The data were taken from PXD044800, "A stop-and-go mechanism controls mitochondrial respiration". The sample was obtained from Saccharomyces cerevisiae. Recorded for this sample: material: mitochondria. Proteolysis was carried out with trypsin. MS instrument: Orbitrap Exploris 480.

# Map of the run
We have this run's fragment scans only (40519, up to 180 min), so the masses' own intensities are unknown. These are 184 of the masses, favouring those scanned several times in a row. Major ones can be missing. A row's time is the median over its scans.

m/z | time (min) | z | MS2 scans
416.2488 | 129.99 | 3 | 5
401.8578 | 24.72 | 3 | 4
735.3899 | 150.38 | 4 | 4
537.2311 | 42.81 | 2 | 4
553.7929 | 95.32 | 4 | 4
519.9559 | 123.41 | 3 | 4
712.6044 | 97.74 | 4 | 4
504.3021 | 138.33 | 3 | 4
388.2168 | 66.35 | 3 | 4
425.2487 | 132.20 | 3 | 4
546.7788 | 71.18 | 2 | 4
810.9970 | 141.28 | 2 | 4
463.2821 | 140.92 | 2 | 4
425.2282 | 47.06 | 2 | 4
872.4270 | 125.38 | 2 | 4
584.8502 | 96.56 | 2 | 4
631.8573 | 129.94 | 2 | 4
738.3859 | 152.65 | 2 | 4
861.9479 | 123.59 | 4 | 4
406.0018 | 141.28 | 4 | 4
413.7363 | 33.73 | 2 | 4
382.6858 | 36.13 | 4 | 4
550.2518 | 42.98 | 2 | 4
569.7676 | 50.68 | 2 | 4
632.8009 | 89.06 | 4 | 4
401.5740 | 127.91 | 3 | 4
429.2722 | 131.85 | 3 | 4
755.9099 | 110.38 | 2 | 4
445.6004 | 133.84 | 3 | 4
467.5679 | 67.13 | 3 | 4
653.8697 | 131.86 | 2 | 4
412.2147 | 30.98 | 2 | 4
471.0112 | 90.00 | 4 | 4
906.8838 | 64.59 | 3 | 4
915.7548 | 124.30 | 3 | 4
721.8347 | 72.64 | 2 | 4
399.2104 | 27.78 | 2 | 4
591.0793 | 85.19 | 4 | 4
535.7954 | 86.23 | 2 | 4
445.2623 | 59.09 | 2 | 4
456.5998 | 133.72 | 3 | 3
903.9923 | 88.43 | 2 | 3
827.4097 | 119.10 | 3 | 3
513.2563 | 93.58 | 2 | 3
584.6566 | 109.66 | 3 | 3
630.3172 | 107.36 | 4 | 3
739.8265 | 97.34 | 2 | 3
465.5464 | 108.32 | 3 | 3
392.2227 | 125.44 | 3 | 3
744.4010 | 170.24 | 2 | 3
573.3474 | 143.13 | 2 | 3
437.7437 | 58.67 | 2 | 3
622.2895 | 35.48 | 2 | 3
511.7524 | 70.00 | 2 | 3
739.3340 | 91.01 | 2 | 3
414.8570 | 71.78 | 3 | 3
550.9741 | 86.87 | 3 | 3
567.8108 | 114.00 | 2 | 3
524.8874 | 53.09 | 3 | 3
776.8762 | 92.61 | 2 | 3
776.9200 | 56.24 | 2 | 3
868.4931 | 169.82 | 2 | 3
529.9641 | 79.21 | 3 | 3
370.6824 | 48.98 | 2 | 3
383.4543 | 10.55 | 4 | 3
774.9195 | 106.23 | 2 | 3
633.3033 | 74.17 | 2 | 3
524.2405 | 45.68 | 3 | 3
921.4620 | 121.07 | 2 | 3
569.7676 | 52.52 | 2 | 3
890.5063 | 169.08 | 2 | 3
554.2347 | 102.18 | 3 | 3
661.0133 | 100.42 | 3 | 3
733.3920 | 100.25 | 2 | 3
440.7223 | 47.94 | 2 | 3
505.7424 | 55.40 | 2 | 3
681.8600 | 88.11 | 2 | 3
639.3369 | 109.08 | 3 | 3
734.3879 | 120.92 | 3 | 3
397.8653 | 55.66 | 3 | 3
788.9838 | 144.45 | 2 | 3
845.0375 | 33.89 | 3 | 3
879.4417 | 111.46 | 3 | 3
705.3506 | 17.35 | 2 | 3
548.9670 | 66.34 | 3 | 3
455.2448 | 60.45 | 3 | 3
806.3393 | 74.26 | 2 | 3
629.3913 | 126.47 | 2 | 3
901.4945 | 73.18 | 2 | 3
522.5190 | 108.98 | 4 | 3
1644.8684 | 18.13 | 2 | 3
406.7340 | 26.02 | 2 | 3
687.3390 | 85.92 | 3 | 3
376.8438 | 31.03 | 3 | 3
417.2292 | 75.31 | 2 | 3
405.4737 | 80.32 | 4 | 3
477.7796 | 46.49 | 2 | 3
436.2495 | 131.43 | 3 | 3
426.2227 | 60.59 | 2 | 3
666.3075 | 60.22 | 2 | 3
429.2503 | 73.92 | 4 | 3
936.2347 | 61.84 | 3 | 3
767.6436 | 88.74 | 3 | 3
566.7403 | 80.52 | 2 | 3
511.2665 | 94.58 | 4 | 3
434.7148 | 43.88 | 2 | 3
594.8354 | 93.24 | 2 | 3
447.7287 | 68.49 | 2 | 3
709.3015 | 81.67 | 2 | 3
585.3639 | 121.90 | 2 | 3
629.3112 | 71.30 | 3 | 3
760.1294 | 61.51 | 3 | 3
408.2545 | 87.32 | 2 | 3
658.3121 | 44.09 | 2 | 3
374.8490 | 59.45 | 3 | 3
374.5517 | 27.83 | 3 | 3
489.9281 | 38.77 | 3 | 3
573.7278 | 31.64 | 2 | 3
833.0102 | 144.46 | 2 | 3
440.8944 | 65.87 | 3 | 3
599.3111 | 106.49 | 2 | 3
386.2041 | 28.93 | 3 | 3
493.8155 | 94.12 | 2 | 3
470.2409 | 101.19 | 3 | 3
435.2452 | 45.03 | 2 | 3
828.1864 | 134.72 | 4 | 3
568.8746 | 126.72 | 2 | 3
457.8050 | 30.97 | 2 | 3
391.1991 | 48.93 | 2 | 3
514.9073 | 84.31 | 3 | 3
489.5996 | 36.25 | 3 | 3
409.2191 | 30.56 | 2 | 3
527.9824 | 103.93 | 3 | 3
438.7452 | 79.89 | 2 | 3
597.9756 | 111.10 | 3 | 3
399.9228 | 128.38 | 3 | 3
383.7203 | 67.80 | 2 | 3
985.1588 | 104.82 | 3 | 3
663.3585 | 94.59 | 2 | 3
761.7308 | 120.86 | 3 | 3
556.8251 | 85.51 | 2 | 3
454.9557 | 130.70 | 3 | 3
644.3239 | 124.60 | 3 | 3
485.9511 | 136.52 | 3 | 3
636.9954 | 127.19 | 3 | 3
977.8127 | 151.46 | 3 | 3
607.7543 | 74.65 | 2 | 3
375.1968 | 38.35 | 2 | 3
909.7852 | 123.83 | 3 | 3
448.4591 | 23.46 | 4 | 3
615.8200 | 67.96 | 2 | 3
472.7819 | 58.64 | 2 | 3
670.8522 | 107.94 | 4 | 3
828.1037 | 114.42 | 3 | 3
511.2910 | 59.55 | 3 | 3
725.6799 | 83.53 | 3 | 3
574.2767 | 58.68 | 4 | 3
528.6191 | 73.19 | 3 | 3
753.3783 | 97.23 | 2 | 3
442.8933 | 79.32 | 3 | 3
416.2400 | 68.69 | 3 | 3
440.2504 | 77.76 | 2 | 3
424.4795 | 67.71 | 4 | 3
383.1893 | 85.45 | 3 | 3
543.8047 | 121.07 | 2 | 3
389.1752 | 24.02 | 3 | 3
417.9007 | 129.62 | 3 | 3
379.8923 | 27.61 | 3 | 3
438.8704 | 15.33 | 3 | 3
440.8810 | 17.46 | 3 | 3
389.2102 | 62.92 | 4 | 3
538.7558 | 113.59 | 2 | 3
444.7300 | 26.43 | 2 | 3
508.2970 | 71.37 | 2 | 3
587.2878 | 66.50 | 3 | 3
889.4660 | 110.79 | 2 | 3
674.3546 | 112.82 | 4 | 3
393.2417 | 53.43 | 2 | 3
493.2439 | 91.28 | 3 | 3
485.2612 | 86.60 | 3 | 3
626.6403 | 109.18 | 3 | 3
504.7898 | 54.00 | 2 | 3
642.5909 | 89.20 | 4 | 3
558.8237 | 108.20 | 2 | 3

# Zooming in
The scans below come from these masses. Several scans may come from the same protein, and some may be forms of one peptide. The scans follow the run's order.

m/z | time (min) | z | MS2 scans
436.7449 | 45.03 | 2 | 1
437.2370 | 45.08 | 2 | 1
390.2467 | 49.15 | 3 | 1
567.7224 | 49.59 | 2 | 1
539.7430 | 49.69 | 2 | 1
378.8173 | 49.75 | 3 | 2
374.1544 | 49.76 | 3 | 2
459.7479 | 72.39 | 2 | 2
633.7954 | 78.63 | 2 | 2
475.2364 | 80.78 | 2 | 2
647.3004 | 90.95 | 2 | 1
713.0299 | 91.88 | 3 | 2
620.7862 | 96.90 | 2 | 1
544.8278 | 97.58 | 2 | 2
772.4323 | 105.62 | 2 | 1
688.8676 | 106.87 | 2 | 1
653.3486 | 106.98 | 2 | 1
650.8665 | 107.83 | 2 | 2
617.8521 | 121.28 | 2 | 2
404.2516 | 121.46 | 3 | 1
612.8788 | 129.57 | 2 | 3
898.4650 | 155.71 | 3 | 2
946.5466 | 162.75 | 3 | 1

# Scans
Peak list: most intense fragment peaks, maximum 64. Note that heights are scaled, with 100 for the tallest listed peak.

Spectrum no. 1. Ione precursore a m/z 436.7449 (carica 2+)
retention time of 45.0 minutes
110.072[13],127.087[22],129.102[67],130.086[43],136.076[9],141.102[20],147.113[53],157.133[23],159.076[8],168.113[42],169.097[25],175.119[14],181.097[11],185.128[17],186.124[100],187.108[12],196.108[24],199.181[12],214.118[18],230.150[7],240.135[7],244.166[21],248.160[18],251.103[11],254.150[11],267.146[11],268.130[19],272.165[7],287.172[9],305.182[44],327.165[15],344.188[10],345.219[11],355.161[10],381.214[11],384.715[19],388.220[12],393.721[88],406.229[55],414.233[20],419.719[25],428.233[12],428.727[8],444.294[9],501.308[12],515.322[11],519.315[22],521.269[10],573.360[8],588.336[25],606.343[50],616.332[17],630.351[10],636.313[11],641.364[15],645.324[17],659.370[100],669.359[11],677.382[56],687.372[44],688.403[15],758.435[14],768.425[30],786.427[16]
Sequence: NVAS(-18.01)LTGTK (prob. 70%)
Source protein: Prohibitin-2 (PHB2, P50085), if the peptide is right
Marked peaks: 147.113 is y1, 248.160 is y2, 305.182 is y3, 406.229 is y4, 519.315 is y5, 588.336 is y6, 659.370 is y7, 758.435 is y8, 214.118 is b2, 129.102 is y1-H2O, 130.086 is y1-NH3, 230.150 is y2-H2O, 287.172 is y3-H2O, 388.220 is y4-H2O, 501.308 is y5-H2O, 641.364 is y7-H2O, 196.108 is b2-H2O, 267.146 is b3-H2O, 268.130 is b3-NH3, 186.124 is a2, 428.233 is parent-NH3^2, 159.076 is int(TG), 240.135 is int(VAS(-18.01)), 254.150 is int(AS(-18.01)L)

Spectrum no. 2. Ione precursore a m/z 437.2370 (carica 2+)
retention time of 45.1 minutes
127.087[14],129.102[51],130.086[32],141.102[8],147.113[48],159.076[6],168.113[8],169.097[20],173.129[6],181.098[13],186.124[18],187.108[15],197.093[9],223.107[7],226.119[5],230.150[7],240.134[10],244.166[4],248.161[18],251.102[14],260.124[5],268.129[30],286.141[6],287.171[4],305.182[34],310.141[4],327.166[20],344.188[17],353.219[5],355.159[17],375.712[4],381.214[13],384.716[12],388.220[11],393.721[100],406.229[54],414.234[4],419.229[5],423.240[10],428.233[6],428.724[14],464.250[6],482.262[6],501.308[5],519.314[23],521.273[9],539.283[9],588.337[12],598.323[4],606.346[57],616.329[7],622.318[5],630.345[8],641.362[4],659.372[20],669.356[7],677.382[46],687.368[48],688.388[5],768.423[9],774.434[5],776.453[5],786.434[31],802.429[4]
Sequence: N(-17.03)VASLTGTK (prob. 90%)
Source protein: Prohibitin-2 (PHB2, P50085)
Marked peaks: 147.113 is y1, 248.161 is y2, 305.182 is y3, 406.229 is y4, 519.314 is y5, 606.346 is y6, 677.382 is y7, 776.453 is y8, 197.093 is b2, 268.129 is b3, 355.159 is b4, 129.102 is y1-H2O, 130.086 is y1-NH3, 230.150 is y2-H2O, 287.171 is y3-H2O, 388.220 is y4-H2O, 501.308 is y5-H2O, 588.337 is y6-H2O, 659.372 is y7-H2O, 251.102 is b3-NH3, 169.097 is a2, 240.134 is a3, 327.166 is a4, 428.233 is parent-H2O^2, 428.724 is parent-NH3^2, 159.076 is int(AS), 260.124 is int(TGT)

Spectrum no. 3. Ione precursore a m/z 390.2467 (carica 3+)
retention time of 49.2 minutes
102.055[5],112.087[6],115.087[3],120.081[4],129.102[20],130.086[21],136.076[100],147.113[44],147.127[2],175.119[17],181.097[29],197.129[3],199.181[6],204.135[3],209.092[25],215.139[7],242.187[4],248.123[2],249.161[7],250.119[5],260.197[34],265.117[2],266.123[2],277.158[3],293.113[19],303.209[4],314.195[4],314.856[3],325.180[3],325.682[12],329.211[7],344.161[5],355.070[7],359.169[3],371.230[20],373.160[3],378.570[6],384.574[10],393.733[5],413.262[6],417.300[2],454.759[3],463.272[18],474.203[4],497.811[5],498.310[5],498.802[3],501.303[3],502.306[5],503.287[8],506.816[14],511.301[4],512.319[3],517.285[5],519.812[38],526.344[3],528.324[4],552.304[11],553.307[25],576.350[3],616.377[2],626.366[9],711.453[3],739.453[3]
Sequence: LIRENLVRR (prob. 99%)
Source protein: Prohibitin-2 (PHB2, P50085)
Marked peaks: 175.119 is y1, 329.211 is y5^2, 393.733 is y6^2, 314.856 is y7^3, 528.324 is y8^2, 512.319 is b4, 626.366 is b5, 739.453 is b6, 497.811 is b8^2, 314.195 is y2-NH3, 413.262 is y3-NH3, 526.344 is y4-NH3, 463.272 is y7-NH3^2, 519.812 is y8-NH3^2, 199.181 is a2, 711.453 is a6, 384.574 is parent-NH3^3, 102.055 is imm E, 112.087 is imm R-NH3, 498.310 is b8^2+i

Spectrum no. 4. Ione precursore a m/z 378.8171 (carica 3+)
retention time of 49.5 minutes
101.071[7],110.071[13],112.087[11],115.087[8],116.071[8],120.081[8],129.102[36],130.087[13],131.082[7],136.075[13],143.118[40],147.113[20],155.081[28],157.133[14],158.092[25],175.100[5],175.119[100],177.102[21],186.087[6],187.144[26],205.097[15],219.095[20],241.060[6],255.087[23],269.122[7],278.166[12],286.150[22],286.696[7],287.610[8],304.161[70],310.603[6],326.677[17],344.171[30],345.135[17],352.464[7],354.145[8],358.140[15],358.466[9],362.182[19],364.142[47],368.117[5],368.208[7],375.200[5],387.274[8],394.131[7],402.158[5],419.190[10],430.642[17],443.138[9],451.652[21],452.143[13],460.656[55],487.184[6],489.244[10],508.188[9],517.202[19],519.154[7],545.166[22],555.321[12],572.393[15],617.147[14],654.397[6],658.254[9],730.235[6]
Sequence: TLGQDYDER with a calcium ion in place of two protons (+37.947 Da); the site is not settled (prob. 90%)
Source protein: Prohibitin-2 (PHB2, P50085)
Marked peaks: 175.119 is y1, 304.161 is y2, 419.190 is y3, 368.117 is y5^2, 460.656 is y7^2, 517.202 is y8^2, 345.135 is y8^3, 158.092 is y1-NH3, 286.150 is y2-H2O, 402.158 is y3-NH3, 451.652 is y7-H2O^2, 452.143 is y7-NH3^2, 508.188 is y8-H2O^2, 187.144 is a2, 101.071 is imm Q, 112.087 is imm R-NH3, 136.075 is imm Y

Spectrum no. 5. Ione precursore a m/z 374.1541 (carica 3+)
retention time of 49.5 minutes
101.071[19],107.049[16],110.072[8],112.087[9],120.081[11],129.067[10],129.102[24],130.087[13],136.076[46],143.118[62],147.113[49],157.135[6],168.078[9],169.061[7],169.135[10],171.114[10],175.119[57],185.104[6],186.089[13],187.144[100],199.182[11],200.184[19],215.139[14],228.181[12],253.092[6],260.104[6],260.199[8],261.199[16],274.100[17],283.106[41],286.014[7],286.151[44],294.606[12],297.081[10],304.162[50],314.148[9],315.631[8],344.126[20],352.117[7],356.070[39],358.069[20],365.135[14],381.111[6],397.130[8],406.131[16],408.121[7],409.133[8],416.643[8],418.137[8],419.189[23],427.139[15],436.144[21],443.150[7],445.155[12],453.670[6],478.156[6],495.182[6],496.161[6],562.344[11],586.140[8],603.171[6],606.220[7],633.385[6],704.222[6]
Against scan 4, this peptide measures about 13.99 Da lighter. Recurring here: scan 4's y1 and y2. Moved by the same mass, divided by the ion's charge: scan 4's y7^2 to 453.670.
Sequence: TLGQDYDER plus an aluminium ion in place of three protons (+23.958 Da), site not determined (prob. 90%)
Source protein: Prohibitin-2 (PHB2, P50085)
Marked peaks: 175.119 is y1, 304.162 is y2, 443.150 is y3, 606.220 is y4, 453.670 is y7^2, 215.139 is b2, 286.151 is y2-H2O, 294.606 is y4-H2O^2, 704.222 is y5-NH3, 352.117 is y5-H2O^2, 416.643 is y6-NH3^2, 445.155 is y7-NH3^2, 187.144 is a2, 101.071 is imm Q, 112.087 is imm R-NH3, 136.076 is imm Y

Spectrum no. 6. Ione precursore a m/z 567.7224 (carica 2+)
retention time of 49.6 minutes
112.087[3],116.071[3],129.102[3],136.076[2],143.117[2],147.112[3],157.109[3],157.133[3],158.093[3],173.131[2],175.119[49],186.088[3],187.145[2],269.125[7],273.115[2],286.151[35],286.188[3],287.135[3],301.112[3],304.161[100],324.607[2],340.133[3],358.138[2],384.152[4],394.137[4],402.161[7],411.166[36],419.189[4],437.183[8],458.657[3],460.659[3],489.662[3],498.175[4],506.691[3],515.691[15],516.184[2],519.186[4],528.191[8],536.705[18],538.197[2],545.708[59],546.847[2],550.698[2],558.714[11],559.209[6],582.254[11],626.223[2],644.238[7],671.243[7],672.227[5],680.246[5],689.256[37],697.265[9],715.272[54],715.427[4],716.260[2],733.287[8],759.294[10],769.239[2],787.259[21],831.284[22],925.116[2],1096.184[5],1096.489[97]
Same neutral mass as scan 4, at another charge and at about the same time. Recurring here: scan 4's y1, y2, y3 and y7^2.
Sequence: TLGQDYDER with a calcium ion in place of two protons (+37.947 Da); the site is not settled (prob. 90%)
Source protein: Prohibitin-2 (PHB2, P50085)
Marked peaks: 175.119 is y1, 304.161 is y2, 419.189 is y3, 582.254 is y4, 460.659 is y7^2, 716.260 is b6, 831.284 is b7, 157.109 is y1-H2O, 158.093 is y1-NH3, 286.151 is y2-H2O, 287.135 is y2-NH3, 402.161 is y3-NH3, 187.145 is a2, 558.714 is parent-H2O^2, 559.209 is parent-NH3^2, 112.087 is imm R-NH3, 136.076 is imm Y

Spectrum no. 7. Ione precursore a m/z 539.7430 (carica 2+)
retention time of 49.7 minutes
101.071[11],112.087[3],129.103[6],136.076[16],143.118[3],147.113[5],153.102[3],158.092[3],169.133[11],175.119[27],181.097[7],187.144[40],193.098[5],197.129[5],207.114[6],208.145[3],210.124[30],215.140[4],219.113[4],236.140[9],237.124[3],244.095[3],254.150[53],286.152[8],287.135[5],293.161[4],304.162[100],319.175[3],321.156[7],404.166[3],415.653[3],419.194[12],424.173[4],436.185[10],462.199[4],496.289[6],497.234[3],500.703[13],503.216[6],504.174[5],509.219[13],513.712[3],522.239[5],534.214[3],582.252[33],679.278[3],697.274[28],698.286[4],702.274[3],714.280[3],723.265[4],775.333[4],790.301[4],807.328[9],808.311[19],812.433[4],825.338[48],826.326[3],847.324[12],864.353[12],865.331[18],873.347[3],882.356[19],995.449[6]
Against scan 4, the neutral mass is about 55.96 Da lighter. Recurring here: that scan's y1, y2 and y3.
Sequence: T(-18.01)LGQDYDER (prob. 90%)
Source protein: Prohibitin-2 (PHB2, P50085)
Marked peaks: 175.119 is y1, 304.162 is y2, 419.194 is y3, 582.252 is y4, 697.274 is y5, 825.338 is y6, 882.356 is y7, 995.449 is y8, 197.129 is b2, 254.150 is b3, 497.234 is b5, 775.333 is b7, 158.092 is y1-NH3, 286.152 is y2-H2O, 287.135 is y2-NH3, 679.278 is y5-H2O, 807.328 is y6-H2O, 808.311 is y6-NH3, 404.166 is y6-H2O^2, 864.353 is y7-H2O, 865.331 is y7-NH3, 236.140 is b3-H2O, 169.133 is a2, 244.095 is int(QD), 101.071 is imm Q, 112.087 is imm R-NH3, 136.076 is imm Y

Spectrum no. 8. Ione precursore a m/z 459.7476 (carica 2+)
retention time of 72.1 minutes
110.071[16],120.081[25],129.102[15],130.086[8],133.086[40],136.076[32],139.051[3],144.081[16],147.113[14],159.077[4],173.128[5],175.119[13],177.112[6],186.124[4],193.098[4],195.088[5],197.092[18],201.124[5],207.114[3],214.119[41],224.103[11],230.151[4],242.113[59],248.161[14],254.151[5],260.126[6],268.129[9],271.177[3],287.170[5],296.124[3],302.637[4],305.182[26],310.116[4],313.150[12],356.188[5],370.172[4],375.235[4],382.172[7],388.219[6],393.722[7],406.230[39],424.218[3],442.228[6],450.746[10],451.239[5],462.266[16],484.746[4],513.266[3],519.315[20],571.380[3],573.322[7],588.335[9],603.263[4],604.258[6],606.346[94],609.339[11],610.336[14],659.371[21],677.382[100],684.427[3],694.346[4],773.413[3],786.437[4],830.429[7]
Relative to scan 2, this peptide measures about 45.02 Da heavier. Shared peaks include that scan's y1, y2, y3, y4, y5, y6 and y7. Moved by the same mass: that scan's b2 to 242.113, b3 to 313.150.
Sequence: (+27.99)-NVASLTGTK (prob. 80%)
Source protein: Prohibitin-2 (PHB2, P50085), if the peptide is right
Marked peaks: 147.113 is y1, 248.161 is y2, 305.182 is y3, 406.230 is y4, 519.315 is y5, 606.346 is y6, 677.382 is y7, 242.113 is b2, 313.150 is b3, 513.266 is b5, 129.102 is y1-H2O, 130.086 is y1-NH3, 230.151 is y2-H2O, 287.170 is y3-H2O, 388.219 is y4-H2O, 588.335 is y6-H2O, 659.371 is y7-H2O, 224.103 is b2-H2O, 296.124 is b3-NH3, 382.172 is b4-H2O, 214.119 is a2, 450.746 is parent-H2O^2, 451.239 is parent-NH3^2, 159.077 is int(AS), 173.128 is int(SL-CO), 201.124 is int(SL), 260.126 is int(TGT)

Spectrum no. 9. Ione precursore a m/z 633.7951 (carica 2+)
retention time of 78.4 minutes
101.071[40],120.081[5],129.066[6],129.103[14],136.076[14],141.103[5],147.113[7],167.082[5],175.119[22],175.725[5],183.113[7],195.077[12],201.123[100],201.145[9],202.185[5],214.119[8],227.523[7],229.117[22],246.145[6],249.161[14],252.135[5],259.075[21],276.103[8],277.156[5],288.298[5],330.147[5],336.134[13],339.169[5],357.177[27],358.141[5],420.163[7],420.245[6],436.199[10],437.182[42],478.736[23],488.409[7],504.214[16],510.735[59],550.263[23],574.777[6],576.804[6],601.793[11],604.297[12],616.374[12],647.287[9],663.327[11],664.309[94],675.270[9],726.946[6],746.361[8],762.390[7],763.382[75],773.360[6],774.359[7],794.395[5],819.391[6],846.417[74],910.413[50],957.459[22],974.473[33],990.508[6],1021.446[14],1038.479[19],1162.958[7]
Sequence: DLQM(+15.99)VN(+0.98)ITC(+57.02)R (prob. 80%)
Source protein: Prohibitin-2 (PHB2, P50085), if the peptide is right
Marked peaks: 175.119 is y1, 436.199 is y3, 664.309 is y5, 763.382 is y6, 910.413 is y7, 1038.479 is y8, 229.117 is b2, 357.177 is b3, 504.214 is b4, 647.287 is y5-NH3, 746.361 is y6-NH3, 846.417 is y7-CH4SO, 974.473 is y8-CH4SO, 1021.446 is y8-NH3, 510.735 is y8-H2O^2, 339.169 is b3-H2O, 201.123 is a2, 601.793 is parent-CH4SO^2, 276.103 is int(QM(+15.99)), 101.071 is imm Q

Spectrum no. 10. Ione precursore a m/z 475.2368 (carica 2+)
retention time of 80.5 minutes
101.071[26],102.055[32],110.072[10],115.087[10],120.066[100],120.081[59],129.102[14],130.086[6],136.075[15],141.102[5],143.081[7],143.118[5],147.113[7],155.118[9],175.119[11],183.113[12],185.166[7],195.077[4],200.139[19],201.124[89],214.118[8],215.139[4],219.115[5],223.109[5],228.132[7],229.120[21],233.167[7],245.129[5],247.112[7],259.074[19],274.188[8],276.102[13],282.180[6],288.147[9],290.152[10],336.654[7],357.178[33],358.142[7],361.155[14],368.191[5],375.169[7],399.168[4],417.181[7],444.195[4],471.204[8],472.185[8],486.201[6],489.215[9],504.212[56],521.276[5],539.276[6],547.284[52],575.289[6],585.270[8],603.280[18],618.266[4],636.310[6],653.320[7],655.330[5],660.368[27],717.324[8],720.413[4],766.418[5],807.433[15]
Sequence: DLQM(+15.99)VNIT (prob. 99%)
Source protein: Prohibitin-2 (PHB2, P50085)
Marked peaks: 120.066 is y1, 229.120 is b2, 357.178 is b3, 504.212 is b4, 603.280 is b5, 717.324 is b6, 102.055 is y1-H2O, 215.139 is y2-H2O, 575.289 is y5-H2O, 486.201 is b4-H2O, 585.270 is b5-H2O, 201.124 is a2, 214.118 is int(VN), 219.115 is int(M(+15.99)V-CO), 247.112 is int(M(+15.99)V), 276.102 is int(QM(+15.99)), 361.155 is int(M(+15.99)VN), 375.169 is int(QM(+15.99)V), 489.215 is int(QM(+15.99)VN), 101.071 is imm Q

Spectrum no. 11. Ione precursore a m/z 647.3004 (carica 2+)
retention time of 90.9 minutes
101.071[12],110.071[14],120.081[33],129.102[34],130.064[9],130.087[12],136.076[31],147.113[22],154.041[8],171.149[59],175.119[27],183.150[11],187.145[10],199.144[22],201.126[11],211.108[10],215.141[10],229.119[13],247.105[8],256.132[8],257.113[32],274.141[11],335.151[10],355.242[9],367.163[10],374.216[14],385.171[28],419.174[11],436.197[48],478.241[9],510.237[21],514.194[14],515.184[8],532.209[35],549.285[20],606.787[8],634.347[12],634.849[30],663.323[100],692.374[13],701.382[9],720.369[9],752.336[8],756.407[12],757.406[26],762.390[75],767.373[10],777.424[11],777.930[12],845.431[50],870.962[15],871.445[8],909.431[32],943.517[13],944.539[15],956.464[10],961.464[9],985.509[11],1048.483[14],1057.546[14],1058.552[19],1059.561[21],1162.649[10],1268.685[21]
Sequence: (+27.99)-DLQM(+15.99)VNITC(+57.02)R (prob. 75%)
Source protein: Prohibitin-2 (PHB2, P50085), if the peptide is right
Marked peaks: 175.119 is y1, 335.151 is y2, 436.197 is y3, 549.285 is y4, 663.323 is y5, 762.390 is y6, 909.431 is y7, 257.113 is b2, 385.171 is b3, 532.209 is b4, 419.174 is y3-NH3, 845.431 is y7-CH4SO, 510.237 is y8-H2O^2, 367.163 is b3-H2O, 514.194 is b4-H2O, 515.184 is b4-NH3, 229.119 is a2, 101.071 is imm Q

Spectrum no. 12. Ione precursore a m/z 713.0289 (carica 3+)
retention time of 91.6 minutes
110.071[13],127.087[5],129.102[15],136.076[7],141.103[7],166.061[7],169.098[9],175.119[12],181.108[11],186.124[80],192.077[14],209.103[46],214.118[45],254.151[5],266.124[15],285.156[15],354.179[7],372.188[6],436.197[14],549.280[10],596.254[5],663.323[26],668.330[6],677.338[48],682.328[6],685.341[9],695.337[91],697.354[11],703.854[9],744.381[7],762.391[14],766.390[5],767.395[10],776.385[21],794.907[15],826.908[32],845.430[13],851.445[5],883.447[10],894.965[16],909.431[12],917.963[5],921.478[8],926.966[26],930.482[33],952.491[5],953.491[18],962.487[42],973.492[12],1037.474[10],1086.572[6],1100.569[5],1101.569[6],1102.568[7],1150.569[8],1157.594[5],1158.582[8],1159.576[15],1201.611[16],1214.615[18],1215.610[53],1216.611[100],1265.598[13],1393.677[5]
Sequence: NVASLTGTKDLQM(+15.99)VNITC(+57.02)R (prob. 99%)
Source protein: Prohibitin-2 (PHB2, P50085)
Marked peaks: 175.119 is y1, 436.197 is y3, 549.280 is y4, 663.323 is y5, 762.391 is y6, 909.431 is y7, 1150.569 is y9, 1265.598 is y10, 1393.677 is y11, 697.354 is y11^2, 776.385 is y13^2, 826.908 is y14^2, 883.447 is y15^2, 926.966 is y16^2, 962.487 is y17^2, 214.118 is b2, 285.156 is b3, 372.188 is b4, 744.381 is b8, 794.907 is b15^2, 851.445 is b16^2, 845.430 is y7-CH4SO, 973.492 is y8-CH4SO, 1086.572 is y9-CH4SO, 894.965 is y16-CH4SO^2, 917.963 is y16-H2O^2, 930.482 is y17-CH4SO^2, 354.179 is b4-H2O, 186.124 is a2

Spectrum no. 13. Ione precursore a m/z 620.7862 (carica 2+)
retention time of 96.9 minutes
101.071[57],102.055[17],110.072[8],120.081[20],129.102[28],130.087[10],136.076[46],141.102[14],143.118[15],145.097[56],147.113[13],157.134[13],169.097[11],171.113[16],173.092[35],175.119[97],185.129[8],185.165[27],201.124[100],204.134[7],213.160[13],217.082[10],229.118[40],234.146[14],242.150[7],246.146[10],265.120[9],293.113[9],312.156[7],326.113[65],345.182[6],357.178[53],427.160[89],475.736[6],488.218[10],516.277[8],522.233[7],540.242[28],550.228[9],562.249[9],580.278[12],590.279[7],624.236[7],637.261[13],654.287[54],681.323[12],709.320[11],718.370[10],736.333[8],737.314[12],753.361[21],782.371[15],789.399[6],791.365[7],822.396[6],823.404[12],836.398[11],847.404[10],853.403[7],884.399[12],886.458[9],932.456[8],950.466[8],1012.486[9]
Sequence: DLQMVNITC(+47.98)R (prob. 90%)
Source protein: Prohibitin-2 (PHB2, P50085)
Marked peaks: 175.119 is y1, 326.113 is y2, 427.160 is y3, 540.242 is y4, 654.287 is y5, 753.361 is y6, 884.399 is y7, 229.118 is b2, 357.178 is b3, 488.218 is b4, 522.233 is y4-H2O, 637.261 is y5-NH3, 736.333 is y6-NH3, 201.124 is a2, 242.150 is int(LQ), 101.071 is imm Q

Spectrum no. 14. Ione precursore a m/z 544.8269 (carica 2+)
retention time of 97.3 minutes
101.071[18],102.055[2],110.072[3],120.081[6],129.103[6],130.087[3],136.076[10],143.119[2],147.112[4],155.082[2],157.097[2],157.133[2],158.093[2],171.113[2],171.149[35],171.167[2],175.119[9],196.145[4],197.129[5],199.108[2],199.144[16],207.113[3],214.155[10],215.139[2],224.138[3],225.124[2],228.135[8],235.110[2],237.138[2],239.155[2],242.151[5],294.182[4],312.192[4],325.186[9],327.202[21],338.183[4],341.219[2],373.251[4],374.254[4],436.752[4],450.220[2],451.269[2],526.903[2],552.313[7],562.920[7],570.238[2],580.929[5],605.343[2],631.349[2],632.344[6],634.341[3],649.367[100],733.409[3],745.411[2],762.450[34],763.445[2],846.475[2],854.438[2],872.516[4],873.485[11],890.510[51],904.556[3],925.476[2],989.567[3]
Sequence: VVQLPTIYR (prob. 99%)
Source protein: Prohibitin-2 (PHB2, P50085)
Marked peaks: 175.119 is y1, 338.183 is y2, 451.269 is y3, 552.313 is y4, 649.367 is y5, 325.186 is y5^2, 762.450 is y6, 890.510 is y7, 989.567 is y8, 199.144 is b2, 327.202 is b3, 158.093 is y1-NH3, 631.349 is y5-H2O, 632.344 is y5-NH3, 873.485 is y7-NH3, 436.752 is y7-H2O^2, 171.149 is a2, 171.113 is int(PT-CO), 197.129 is int(TI-H2O), 199.108 is int(PT), 214.155 is int(QL-CO), 215.139 is int(TI), 228.135 is int(VQ), 242.151 is int(QL), 294.182 is int(LPT-H2O), 312.192 is int(LPT), 341.219 is int(VQL), 101.071 is imm Q, 136.076 is imm Y

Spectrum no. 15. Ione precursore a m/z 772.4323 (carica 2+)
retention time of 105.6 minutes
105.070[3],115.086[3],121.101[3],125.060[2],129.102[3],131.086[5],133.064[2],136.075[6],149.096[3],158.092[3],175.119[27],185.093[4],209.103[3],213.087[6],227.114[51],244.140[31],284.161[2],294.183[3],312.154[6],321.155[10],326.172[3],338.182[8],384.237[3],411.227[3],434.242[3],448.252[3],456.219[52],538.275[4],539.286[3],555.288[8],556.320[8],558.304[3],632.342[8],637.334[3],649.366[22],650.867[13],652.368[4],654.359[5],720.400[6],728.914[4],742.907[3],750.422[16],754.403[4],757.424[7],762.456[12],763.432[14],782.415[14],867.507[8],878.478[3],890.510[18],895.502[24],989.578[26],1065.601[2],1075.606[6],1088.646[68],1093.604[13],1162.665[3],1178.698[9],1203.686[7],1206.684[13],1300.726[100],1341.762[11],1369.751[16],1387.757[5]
Against scan 14, this peptide measures about 455.21 Da heavier. Shared peaks include scan 14's y1, y2, y5, y6, y7 and y8. Moved by the same mass: scan 14's b2 to 654.359 (b6 here), b3 to 782.415 (b7 here).
Sequence: SRPDVVQLPTIYR (prob. 99%)
Source protein: Prohibitin-2 (PHB2, P50085)
Marked peaks: 175.119 is y1, 338.182 is y2, 649.366 is y5, 762.456 is y6, 890.510 is y7, 989.578 is y8, 1088.646 is y9, 1203.686 is y10, 1300.726 is y11, 650.867 is y11^2, 728.914 is y12^2, 244.140 is b2, 456.219 is b4, 555.288 is b5, 654.359 is b6, 782.415 is b7, 895.502 is b8, 448.252 is b8^2, 1093.604 is b10, 1206.684 is b11, 1369.751 is b12, 158.092 is y1-NH3, 321.155 is y2-NH3, 434.242 is y3-NH3, 632.342 is y5-NH3, 720.400 is y12-NH3^2, 227.114 is b2-NH3, 637.334 is b6-NH3, 878.478 is b8-NH3, 867.507 is a8, 1065.601 is a10, 763.432 is parent-H2O^2, 185.093 is int(PD-CO), 213.087 is int(PD), 312.154 is int(PDV), 411.227 is int(PDVV), 539.286 is int(PDVVQ), 652.368 is int(PDVVQL), 136.075 is imm Y

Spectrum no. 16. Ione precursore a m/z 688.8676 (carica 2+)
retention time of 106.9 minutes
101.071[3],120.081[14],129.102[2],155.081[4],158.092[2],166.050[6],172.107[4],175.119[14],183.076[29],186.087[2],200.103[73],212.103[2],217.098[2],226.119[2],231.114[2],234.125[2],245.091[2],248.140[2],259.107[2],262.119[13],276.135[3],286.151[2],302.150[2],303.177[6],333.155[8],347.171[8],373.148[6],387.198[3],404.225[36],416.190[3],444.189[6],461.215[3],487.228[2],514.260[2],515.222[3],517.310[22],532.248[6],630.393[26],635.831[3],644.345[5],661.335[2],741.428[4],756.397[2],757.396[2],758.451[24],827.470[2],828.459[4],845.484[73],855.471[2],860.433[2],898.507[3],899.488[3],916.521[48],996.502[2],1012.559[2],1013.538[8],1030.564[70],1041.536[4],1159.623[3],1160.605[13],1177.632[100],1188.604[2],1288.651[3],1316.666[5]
Sequence: AQFNASQLITQR (prob. 99%)
Source protein: Prohibitin-2 (PHB2, P50085)
Marked peaks: 175.119 is y1, 303.177 is y2, 404.225 is y3, 517.310 is y4, 630.393 is y5, 758.451 is y6, 845.484 is y7, 916.521 is y8, 1030.564 is y9, 1177.632 is y10, 200.103 is b2, 347.171 is b3, 461.215 is b4, 532.248 is b5, 860.433 is b8, 158.092 is y1-NH3, 286.151 is y2-NH3, 387.198 is y3-NH3, 741.428 is y6-NH3, 827.470 is y7-H2O, 828.459 is y7-NH3, 898.507 is y8-H2O, 899.488 is y8-NH3, 1012.559 is y9-H2O, 1013.538 is y9-NH3, 1159.623 is y10-H2O, 1160.605 is y10-NH3, 644.345 is y11-H2O^2, 183.076 is b2-NH3, 444.189 is b4-NH3, 515.222 is b5-NH3, 172.107 is a2, 186.087 is int(NA), 234.125 is int(FN-CO), 248.140 is int(QF-CO), 262.119 is int(FN), 276.135 is int(QF), 333.155 is int(FNA), 101.071 is imm Q, 120.081 is imm F

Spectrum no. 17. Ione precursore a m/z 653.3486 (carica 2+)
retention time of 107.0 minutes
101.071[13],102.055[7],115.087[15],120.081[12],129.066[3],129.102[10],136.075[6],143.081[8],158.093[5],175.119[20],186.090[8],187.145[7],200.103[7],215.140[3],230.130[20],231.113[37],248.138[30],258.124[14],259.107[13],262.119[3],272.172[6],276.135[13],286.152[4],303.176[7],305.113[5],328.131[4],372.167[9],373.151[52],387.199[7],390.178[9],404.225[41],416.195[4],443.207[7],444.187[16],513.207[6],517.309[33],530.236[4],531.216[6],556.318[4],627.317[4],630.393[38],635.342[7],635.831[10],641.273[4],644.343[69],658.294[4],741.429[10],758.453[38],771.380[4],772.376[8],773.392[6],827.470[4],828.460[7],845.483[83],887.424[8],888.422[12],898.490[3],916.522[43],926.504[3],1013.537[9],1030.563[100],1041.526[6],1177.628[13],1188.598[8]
Relative to scan 16, this peptide measures about 71.04 Da lighter. Recurring here: that scan's y3, y4, y5, y6, y7, y8, y9 and y10. Shifted by that mass: scan 16's b3 to 276.135 (b2 here), b4 to 390.178 (b3 here).
Sequence: QFNASQLITQR (prob. 99%)
Source protein: Prohibitin-2 (PHB2, P50085)
Marked peaks: 175.119 is y1, 303.176 is y2, 404.225 is y3, 517.309 is y4, 630.393 is y5, 758.453 is y6, 845.483 is y7, 916.522 is y8, 1030.563 is y9, 1177.628 is y10, 276.135 is b2, 390.178 is b3, 158.093 is y1-NH3, 286.152 is y2-NH3, 387.199 is y3-NH3, 741.429 is y6-NH3, 827.470 is y7-H2O, 828.460 is y7-NH3, 1013.537 is y9-NH3, 258.124 is b2-H2O, 259.107 is b2-NH3, 372.167 is b3-H2O, 373.151 is b3-NH3, 443.207 is b4-H2O, 444.187 is b4-NH3, 530.236 is b5-H2O, 531.216 is b5-NH3, 658.294 is b6-H2O, 771.380 is b7-H2O, 101.071 is a1, 248.138 is a2, 644.343 is parent-H2O^2, 187.145 is int(IT-CO), 215.140 is int(IT), 262.119 is int(FN), 120.081 is imm F

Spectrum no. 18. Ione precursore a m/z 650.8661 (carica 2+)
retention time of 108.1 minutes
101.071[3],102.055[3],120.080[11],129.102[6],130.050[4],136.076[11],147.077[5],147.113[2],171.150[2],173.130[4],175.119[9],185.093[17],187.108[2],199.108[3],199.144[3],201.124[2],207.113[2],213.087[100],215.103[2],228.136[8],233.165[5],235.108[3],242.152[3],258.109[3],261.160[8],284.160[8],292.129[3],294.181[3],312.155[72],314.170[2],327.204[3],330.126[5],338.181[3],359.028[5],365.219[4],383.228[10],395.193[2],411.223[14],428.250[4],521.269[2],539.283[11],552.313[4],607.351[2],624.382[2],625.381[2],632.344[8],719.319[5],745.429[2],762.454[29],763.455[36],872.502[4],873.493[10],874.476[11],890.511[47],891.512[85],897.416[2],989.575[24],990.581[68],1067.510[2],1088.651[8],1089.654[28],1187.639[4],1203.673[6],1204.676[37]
Against scan 14, the neutral mass is about 212.08 Da heavier. Recurring here: that scan's y1, y2, y4, y6, y7 and y8. Moved by the same mass: that scan's b2 to 411.223 (b4 here), b3 to 539.283 (b5 here).
Sequence: PDVVQLPTIYR (prob. 99%)
Source protein: Prohibitin-2 (PHB2, P50085)
Marked peaks: 175.119 is y1, 338.181 is y2, 552.313 is y4, 762.454 is y6, 890.511 is y7, 989.575 is y8, 1088.651 is y9, 1203.673 is y10, 213.087 is b2, 312.155 is b3, 411.223 is b4, 539.283 is b5, 632.344 is y5-NH3, 745.429 is y6-NH3, 872.502 is y7-H2O, 521.269 is b5-H2O, 185.093 is a2, 284.160 is a3, 383.228 is a4, 171.150 is int(VV-CO), 187.108 is int(DV-CO), 199.108 is int(PT), 199.144 is int(VV), 215.103 is int(DV), 228.136 is int(VQ), 242.152 is int(QL), 314.170 is int(DVV), 327.204 is int(VVQ), 101.071 is imm Q, 136.076 is imm Y

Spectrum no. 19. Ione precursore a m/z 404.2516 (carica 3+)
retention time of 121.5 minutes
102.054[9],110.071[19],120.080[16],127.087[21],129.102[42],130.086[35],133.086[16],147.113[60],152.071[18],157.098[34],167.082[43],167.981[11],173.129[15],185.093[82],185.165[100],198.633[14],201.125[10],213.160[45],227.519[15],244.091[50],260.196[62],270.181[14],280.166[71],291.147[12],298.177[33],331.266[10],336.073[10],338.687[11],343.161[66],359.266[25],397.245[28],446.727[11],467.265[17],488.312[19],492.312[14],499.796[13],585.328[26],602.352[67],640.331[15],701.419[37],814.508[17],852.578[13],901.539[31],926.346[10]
Sequence: VLPSIVNEVLK (prob. 99%)
Source protein: Prohibitin-2 (PHB2, P50085)
Marked peaks: 147.113 is y1, 260.196 is y2, 359.266 is y3, 488.312 is y4, 602.352 is y5, 701.419 is y6, 814.508 is y7, 901.539 is y8, 499.796 is y9^2, 213.160 is b2, 397.245 is b4, 129.102 is y1-H2O, 130.086 is y1-NH3, 585.328 is y5-NH3, 492.312 is b5-H2O, 185.165 is a2, 157.098 is int(PS-CO), 167.082 is int(PS-H2O), 173.129 is int(SI-CO), 185.093 is int(PS), 201.125 is int(SI), 244.091 is int(NE), 280.166 is int(LPS-H2O), 298.177 is int(LPS), 343.161 is int(VNE), 640.331 is int(PSIVNE), 102.054 is imm E

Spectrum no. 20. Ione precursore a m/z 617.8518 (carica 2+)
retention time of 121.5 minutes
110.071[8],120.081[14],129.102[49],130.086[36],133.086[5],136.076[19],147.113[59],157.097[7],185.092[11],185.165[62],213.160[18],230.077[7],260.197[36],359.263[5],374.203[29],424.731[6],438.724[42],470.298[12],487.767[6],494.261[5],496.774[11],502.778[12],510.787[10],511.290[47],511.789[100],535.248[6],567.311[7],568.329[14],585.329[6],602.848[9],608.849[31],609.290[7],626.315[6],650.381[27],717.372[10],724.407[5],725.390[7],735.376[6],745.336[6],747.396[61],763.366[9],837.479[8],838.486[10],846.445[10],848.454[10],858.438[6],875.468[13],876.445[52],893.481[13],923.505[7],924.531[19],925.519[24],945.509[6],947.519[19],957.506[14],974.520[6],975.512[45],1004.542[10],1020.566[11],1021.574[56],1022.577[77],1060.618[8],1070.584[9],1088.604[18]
Relative to scan 19, the neutral mass is about 23.96 Da heavier. The peaks in common include that scan's b2, y1, y2 and y3. Moved by the same mass: scan 19's y5 to 626.315, y6 to 725.390.
Sequence: VLPSIVNEVLK with an aluminium ion in place of three protons (+23.958 Da); the site is not settled (prob. 90%)
Source protein: Prohibitin-2 (PHB2, P50085)
Marked peaks: 147.113 is y1, 260.197 is y2, 359.263 is y3, 626.315 is y5, 725.390 is y6, 568.329 is y10^2, 213.160 is b2, 876.445 is b8, 975.512 is b9, 1088.604 is b10, 129.102 is y1-H2O, 130.086 is y1-NH3, 494.261 is y4-H2O, 609.290 is y5-NH3, 1004.542 is y9-H2O, 502.778 is y9-H2O^2, 858.438 is b8-H2O, 957.506 is b9-H2O, 1070.584 is b10-H2O, 185.165 is a2, 848.454 is a8, 947.519 is a9, 608.849 is parent-H2O^2, 511.290 is int(PSIVN)

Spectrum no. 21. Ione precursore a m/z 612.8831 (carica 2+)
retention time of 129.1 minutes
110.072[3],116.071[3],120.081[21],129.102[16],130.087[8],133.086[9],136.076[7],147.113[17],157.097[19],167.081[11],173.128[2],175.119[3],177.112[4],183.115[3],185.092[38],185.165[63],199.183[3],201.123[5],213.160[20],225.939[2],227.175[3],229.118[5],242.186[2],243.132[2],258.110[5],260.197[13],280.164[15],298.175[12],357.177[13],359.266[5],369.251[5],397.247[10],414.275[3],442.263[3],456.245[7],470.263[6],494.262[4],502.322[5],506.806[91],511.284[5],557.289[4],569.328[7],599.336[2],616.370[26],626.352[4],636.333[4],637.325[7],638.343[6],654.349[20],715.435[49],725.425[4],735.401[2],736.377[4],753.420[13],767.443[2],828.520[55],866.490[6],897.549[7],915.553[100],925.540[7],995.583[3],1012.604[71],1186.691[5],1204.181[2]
Compared with scan 19, this peptide measures about 14.02 Da heavier. The peaks in common include scan 19's b2, b4, y1, y2 and y3. Moved by the same mass: that scan's y4 to 502.322, y5 to 616.370, y6 to 715.435, y7 to 828.520, y8 to 915.553.
Sequence: VLPSIVNE(+14.02)VLK (prob. 90%)
Source protein: Prohibitin-2 (PHB2, P50085)
Marked peaks: 147.113 is y1, 260.197 is y2, 359.266 is y3, 502.322 is y4, 616.370 is y5, 715.435 is y6, 828.520 is y7, 915.553 is y8, 1012.604 is y9, 506.806 is y9^2, 213.160 is b2, 397.247 is b4, 129.102 is y1-H2O, 130.087 is y1-NH3, 242.186 is y2-H2O, 599.336 is y5-NH3, 897.549 is y8-H2O, 995.583 is y9-NH3, 185.165 is a2, 369.251 is a4, 157.097 is int(PS-CO), 167.081 is int(PS-H2O), 173.128 is int(SI-CO), 183.115 is int(SI-H2O), 185.092 is int(PS), 201.123 is int(SI), 243.132 is int(E(+14.02)V), 258.110 is int(NE(+14.02)), 280.164 is int(LPS-H2O), 298.175 is int(LPS), 357.177 is int(VNE(+14.02)), 456.245 is int(VNE(+14.02)V), 470.263 is int(IVNE(+14.02)), 654.349 is int(PSIVNE(+14.02))

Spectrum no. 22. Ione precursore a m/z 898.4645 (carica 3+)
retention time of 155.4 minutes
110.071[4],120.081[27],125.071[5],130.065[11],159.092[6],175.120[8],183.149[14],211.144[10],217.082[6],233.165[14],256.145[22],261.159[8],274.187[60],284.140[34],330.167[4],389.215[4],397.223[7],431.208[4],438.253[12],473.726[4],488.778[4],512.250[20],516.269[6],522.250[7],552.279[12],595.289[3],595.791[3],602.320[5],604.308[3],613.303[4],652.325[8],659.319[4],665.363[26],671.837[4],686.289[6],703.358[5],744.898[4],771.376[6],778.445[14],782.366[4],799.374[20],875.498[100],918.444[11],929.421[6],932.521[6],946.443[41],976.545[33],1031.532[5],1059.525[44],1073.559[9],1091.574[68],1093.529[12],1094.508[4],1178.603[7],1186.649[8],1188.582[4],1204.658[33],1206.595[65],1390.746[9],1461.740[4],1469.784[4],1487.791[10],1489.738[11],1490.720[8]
Sequence: IFNEGTHFIFPWLDTPIIYDVR (prob. 99%)
Source protein: Prohibitin-2 (PHB2, P50085)
Marked peaks: 175.120 is y1, 274.187 is y2, 389.215 is y3, 552.279 is y4, 665.363 is y5, 778.445 is y6, 875.498 is y7, 438.253 is y7^2, 976.545 is y8, 488.778 is y8^2, 1091.574 is y9, 1204.658 is y10, 1390.746 is y11, 1487.791 is y12, 261.159 is b2, 799.374 is b7, 946.443 is b8, 473.726 is b8^2, 1059.525 is b9, 1206.595 is b10, 652.325 is b11^2, 1489.738 is b12, 1073.559 is y9-H2O, 1186.649 is y10-H2O, 1469.784 is y12-H2O, 929.421 is b8-NH3, 1188.582 is b10-H2O, 595.289 is b10-NH3^2, 233.165 is a2, 771.376 is a7, 918.444 is a8, 1031.532 is a9, 1178.603 is a10, 1461.740 is a12, 183.149 is int(PI-CO), 211.144 is int(PI), 217.082 is int(DT), 256.145 is int(PW-CO), 284.140 is int(PW), 330.167 is int(LDT), 397.223 is int(PWL), 431.208 is int(FPW), 512.250 is int(PWLD), 602.320 is int(PIIYD), 613.303 is int(PWLDT), 110.071 is imm H, 120.081 is imm F, 159.092 is imm W, 595.791 is b10-NH3^2+i

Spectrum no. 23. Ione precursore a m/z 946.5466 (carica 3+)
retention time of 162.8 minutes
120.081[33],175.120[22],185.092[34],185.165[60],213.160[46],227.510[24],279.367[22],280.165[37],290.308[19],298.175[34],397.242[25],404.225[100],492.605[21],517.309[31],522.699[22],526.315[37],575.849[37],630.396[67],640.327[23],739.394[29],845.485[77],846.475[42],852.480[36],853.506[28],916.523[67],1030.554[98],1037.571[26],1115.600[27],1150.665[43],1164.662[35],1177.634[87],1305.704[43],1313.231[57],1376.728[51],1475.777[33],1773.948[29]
Compared with scan 16, this peptide measures about 1460.90 Da heavier. The peaks in common include that scan's y1, y3, y4, y5, y7, y8, y9 and y10.
Sequence: VLPSIVNEVLKAVVAQFNASQLITQR (prob. 99%)
Source protein: Prohibitin-2 (PHB2, P50085)
Marked peaks: 175.120 is y1, 404.225 is y3, 517.309 is y4, 630.396 is y5, 845.485 is y7, 916.523 is y8, 1030.554 is y9, 1177.634 is y10, 1305.704 is y11, 1376.728 is y12, 1475.777 is y13, 1164.662 is y21^2, 1313.231 is y24^2, 213.160 is b2, 397.242 is b4, 852.480 is b8, 185.165 is a2, 185.092 is int(PS), 280.165 is int(LPS-H2O), 298.175 is int(LPS), 640.327 is int(PSIVNE), 120.081 is imm F

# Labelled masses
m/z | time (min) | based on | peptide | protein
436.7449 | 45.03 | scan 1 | NVAS(-18.01)LTGTK (uncertain) | PHB2, if the peptide is right
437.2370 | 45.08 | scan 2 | N(-17.03)VASLTGTK | PHB2
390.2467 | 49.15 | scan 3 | LIRENLVRR | PHB2
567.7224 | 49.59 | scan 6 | TLGQDYDER and a calcium ion in place of two protons (+37.947 Da), position not fixed by the fragments | PHB2
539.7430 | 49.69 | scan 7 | T(-18.01)LGQDYDER | PHB2
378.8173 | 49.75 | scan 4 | TLGQDYDER, carrying a calcium ion in place of two protons (+37.947 Da) at an undetermined site | PHB2
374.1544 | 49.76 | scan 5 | TLGQDYDER with an aluminium ion in place of three protons (+23.958 Da) (unlocalised) | PHB2
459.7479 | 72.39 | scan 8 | (+27.99)-NVASLTGTK (uncertain) | PHB2, if the peptide is right
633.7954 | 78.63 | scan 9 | DLQM(+15.99)VN(+0.98)ITC(+57.02)R (uncertain) | PHB2, if the peptide is right
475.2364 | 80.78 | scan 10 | DLQM(+15.99)VNIT | PHB2
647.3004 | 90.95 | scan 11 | (+27.99)-DLQM(+15.99)VNITC(+57.02)R (uncertain) | PHB2, if the peptide is right
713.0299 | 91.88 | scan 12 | NVASLTGTKDLQM(+15.99)VNITC(+57.02)R | PHB2
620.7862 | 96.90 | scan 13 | DLQMVNITC(+47.98)R | PHB2
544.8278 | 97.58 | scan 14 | VVQLPTIYR | PHB2
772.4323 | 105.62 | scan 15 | SRPDVVQLPTIYR | PHB2
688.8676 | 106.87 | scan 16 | AQFNASQLITQR | PHB2
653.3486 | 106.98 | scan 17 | QFNASQLITQR | PHB2
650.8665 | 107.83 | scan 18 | PDVVQLPTIYR | PHB2
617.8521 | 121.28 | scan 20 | VLPSIVNEVLK with an aluminium ion in place of three protons (+23.958 Da) (unlocalised) | PHB2
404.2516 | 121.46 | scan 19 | VLPSIVNEVLK | PHB2
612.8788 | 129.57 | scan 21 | VLPSIVNE(+14.02)VLK | PHB2
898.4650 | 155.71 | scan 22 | IFNEGTHFIFPWLDTPIIYDVR | PHB2
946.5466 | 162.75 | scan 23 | VLPSIVNEVLKAVVAQFNASQLITQR | PHB2

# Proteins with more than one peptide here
- Scans 2, 3, 4, 5, 6, 7, 10, 12, 13, 14, 15, 16, 17, 18, 19, 20, 21, 22 and 23: 14 peptides of Prohibitin-2 (PHB2, P50085). These scans cover residues 80-101, 106-124, 127-174 and 180-188 of its 310 residues. Scans 1, 8, 9 and 11 may belong here too.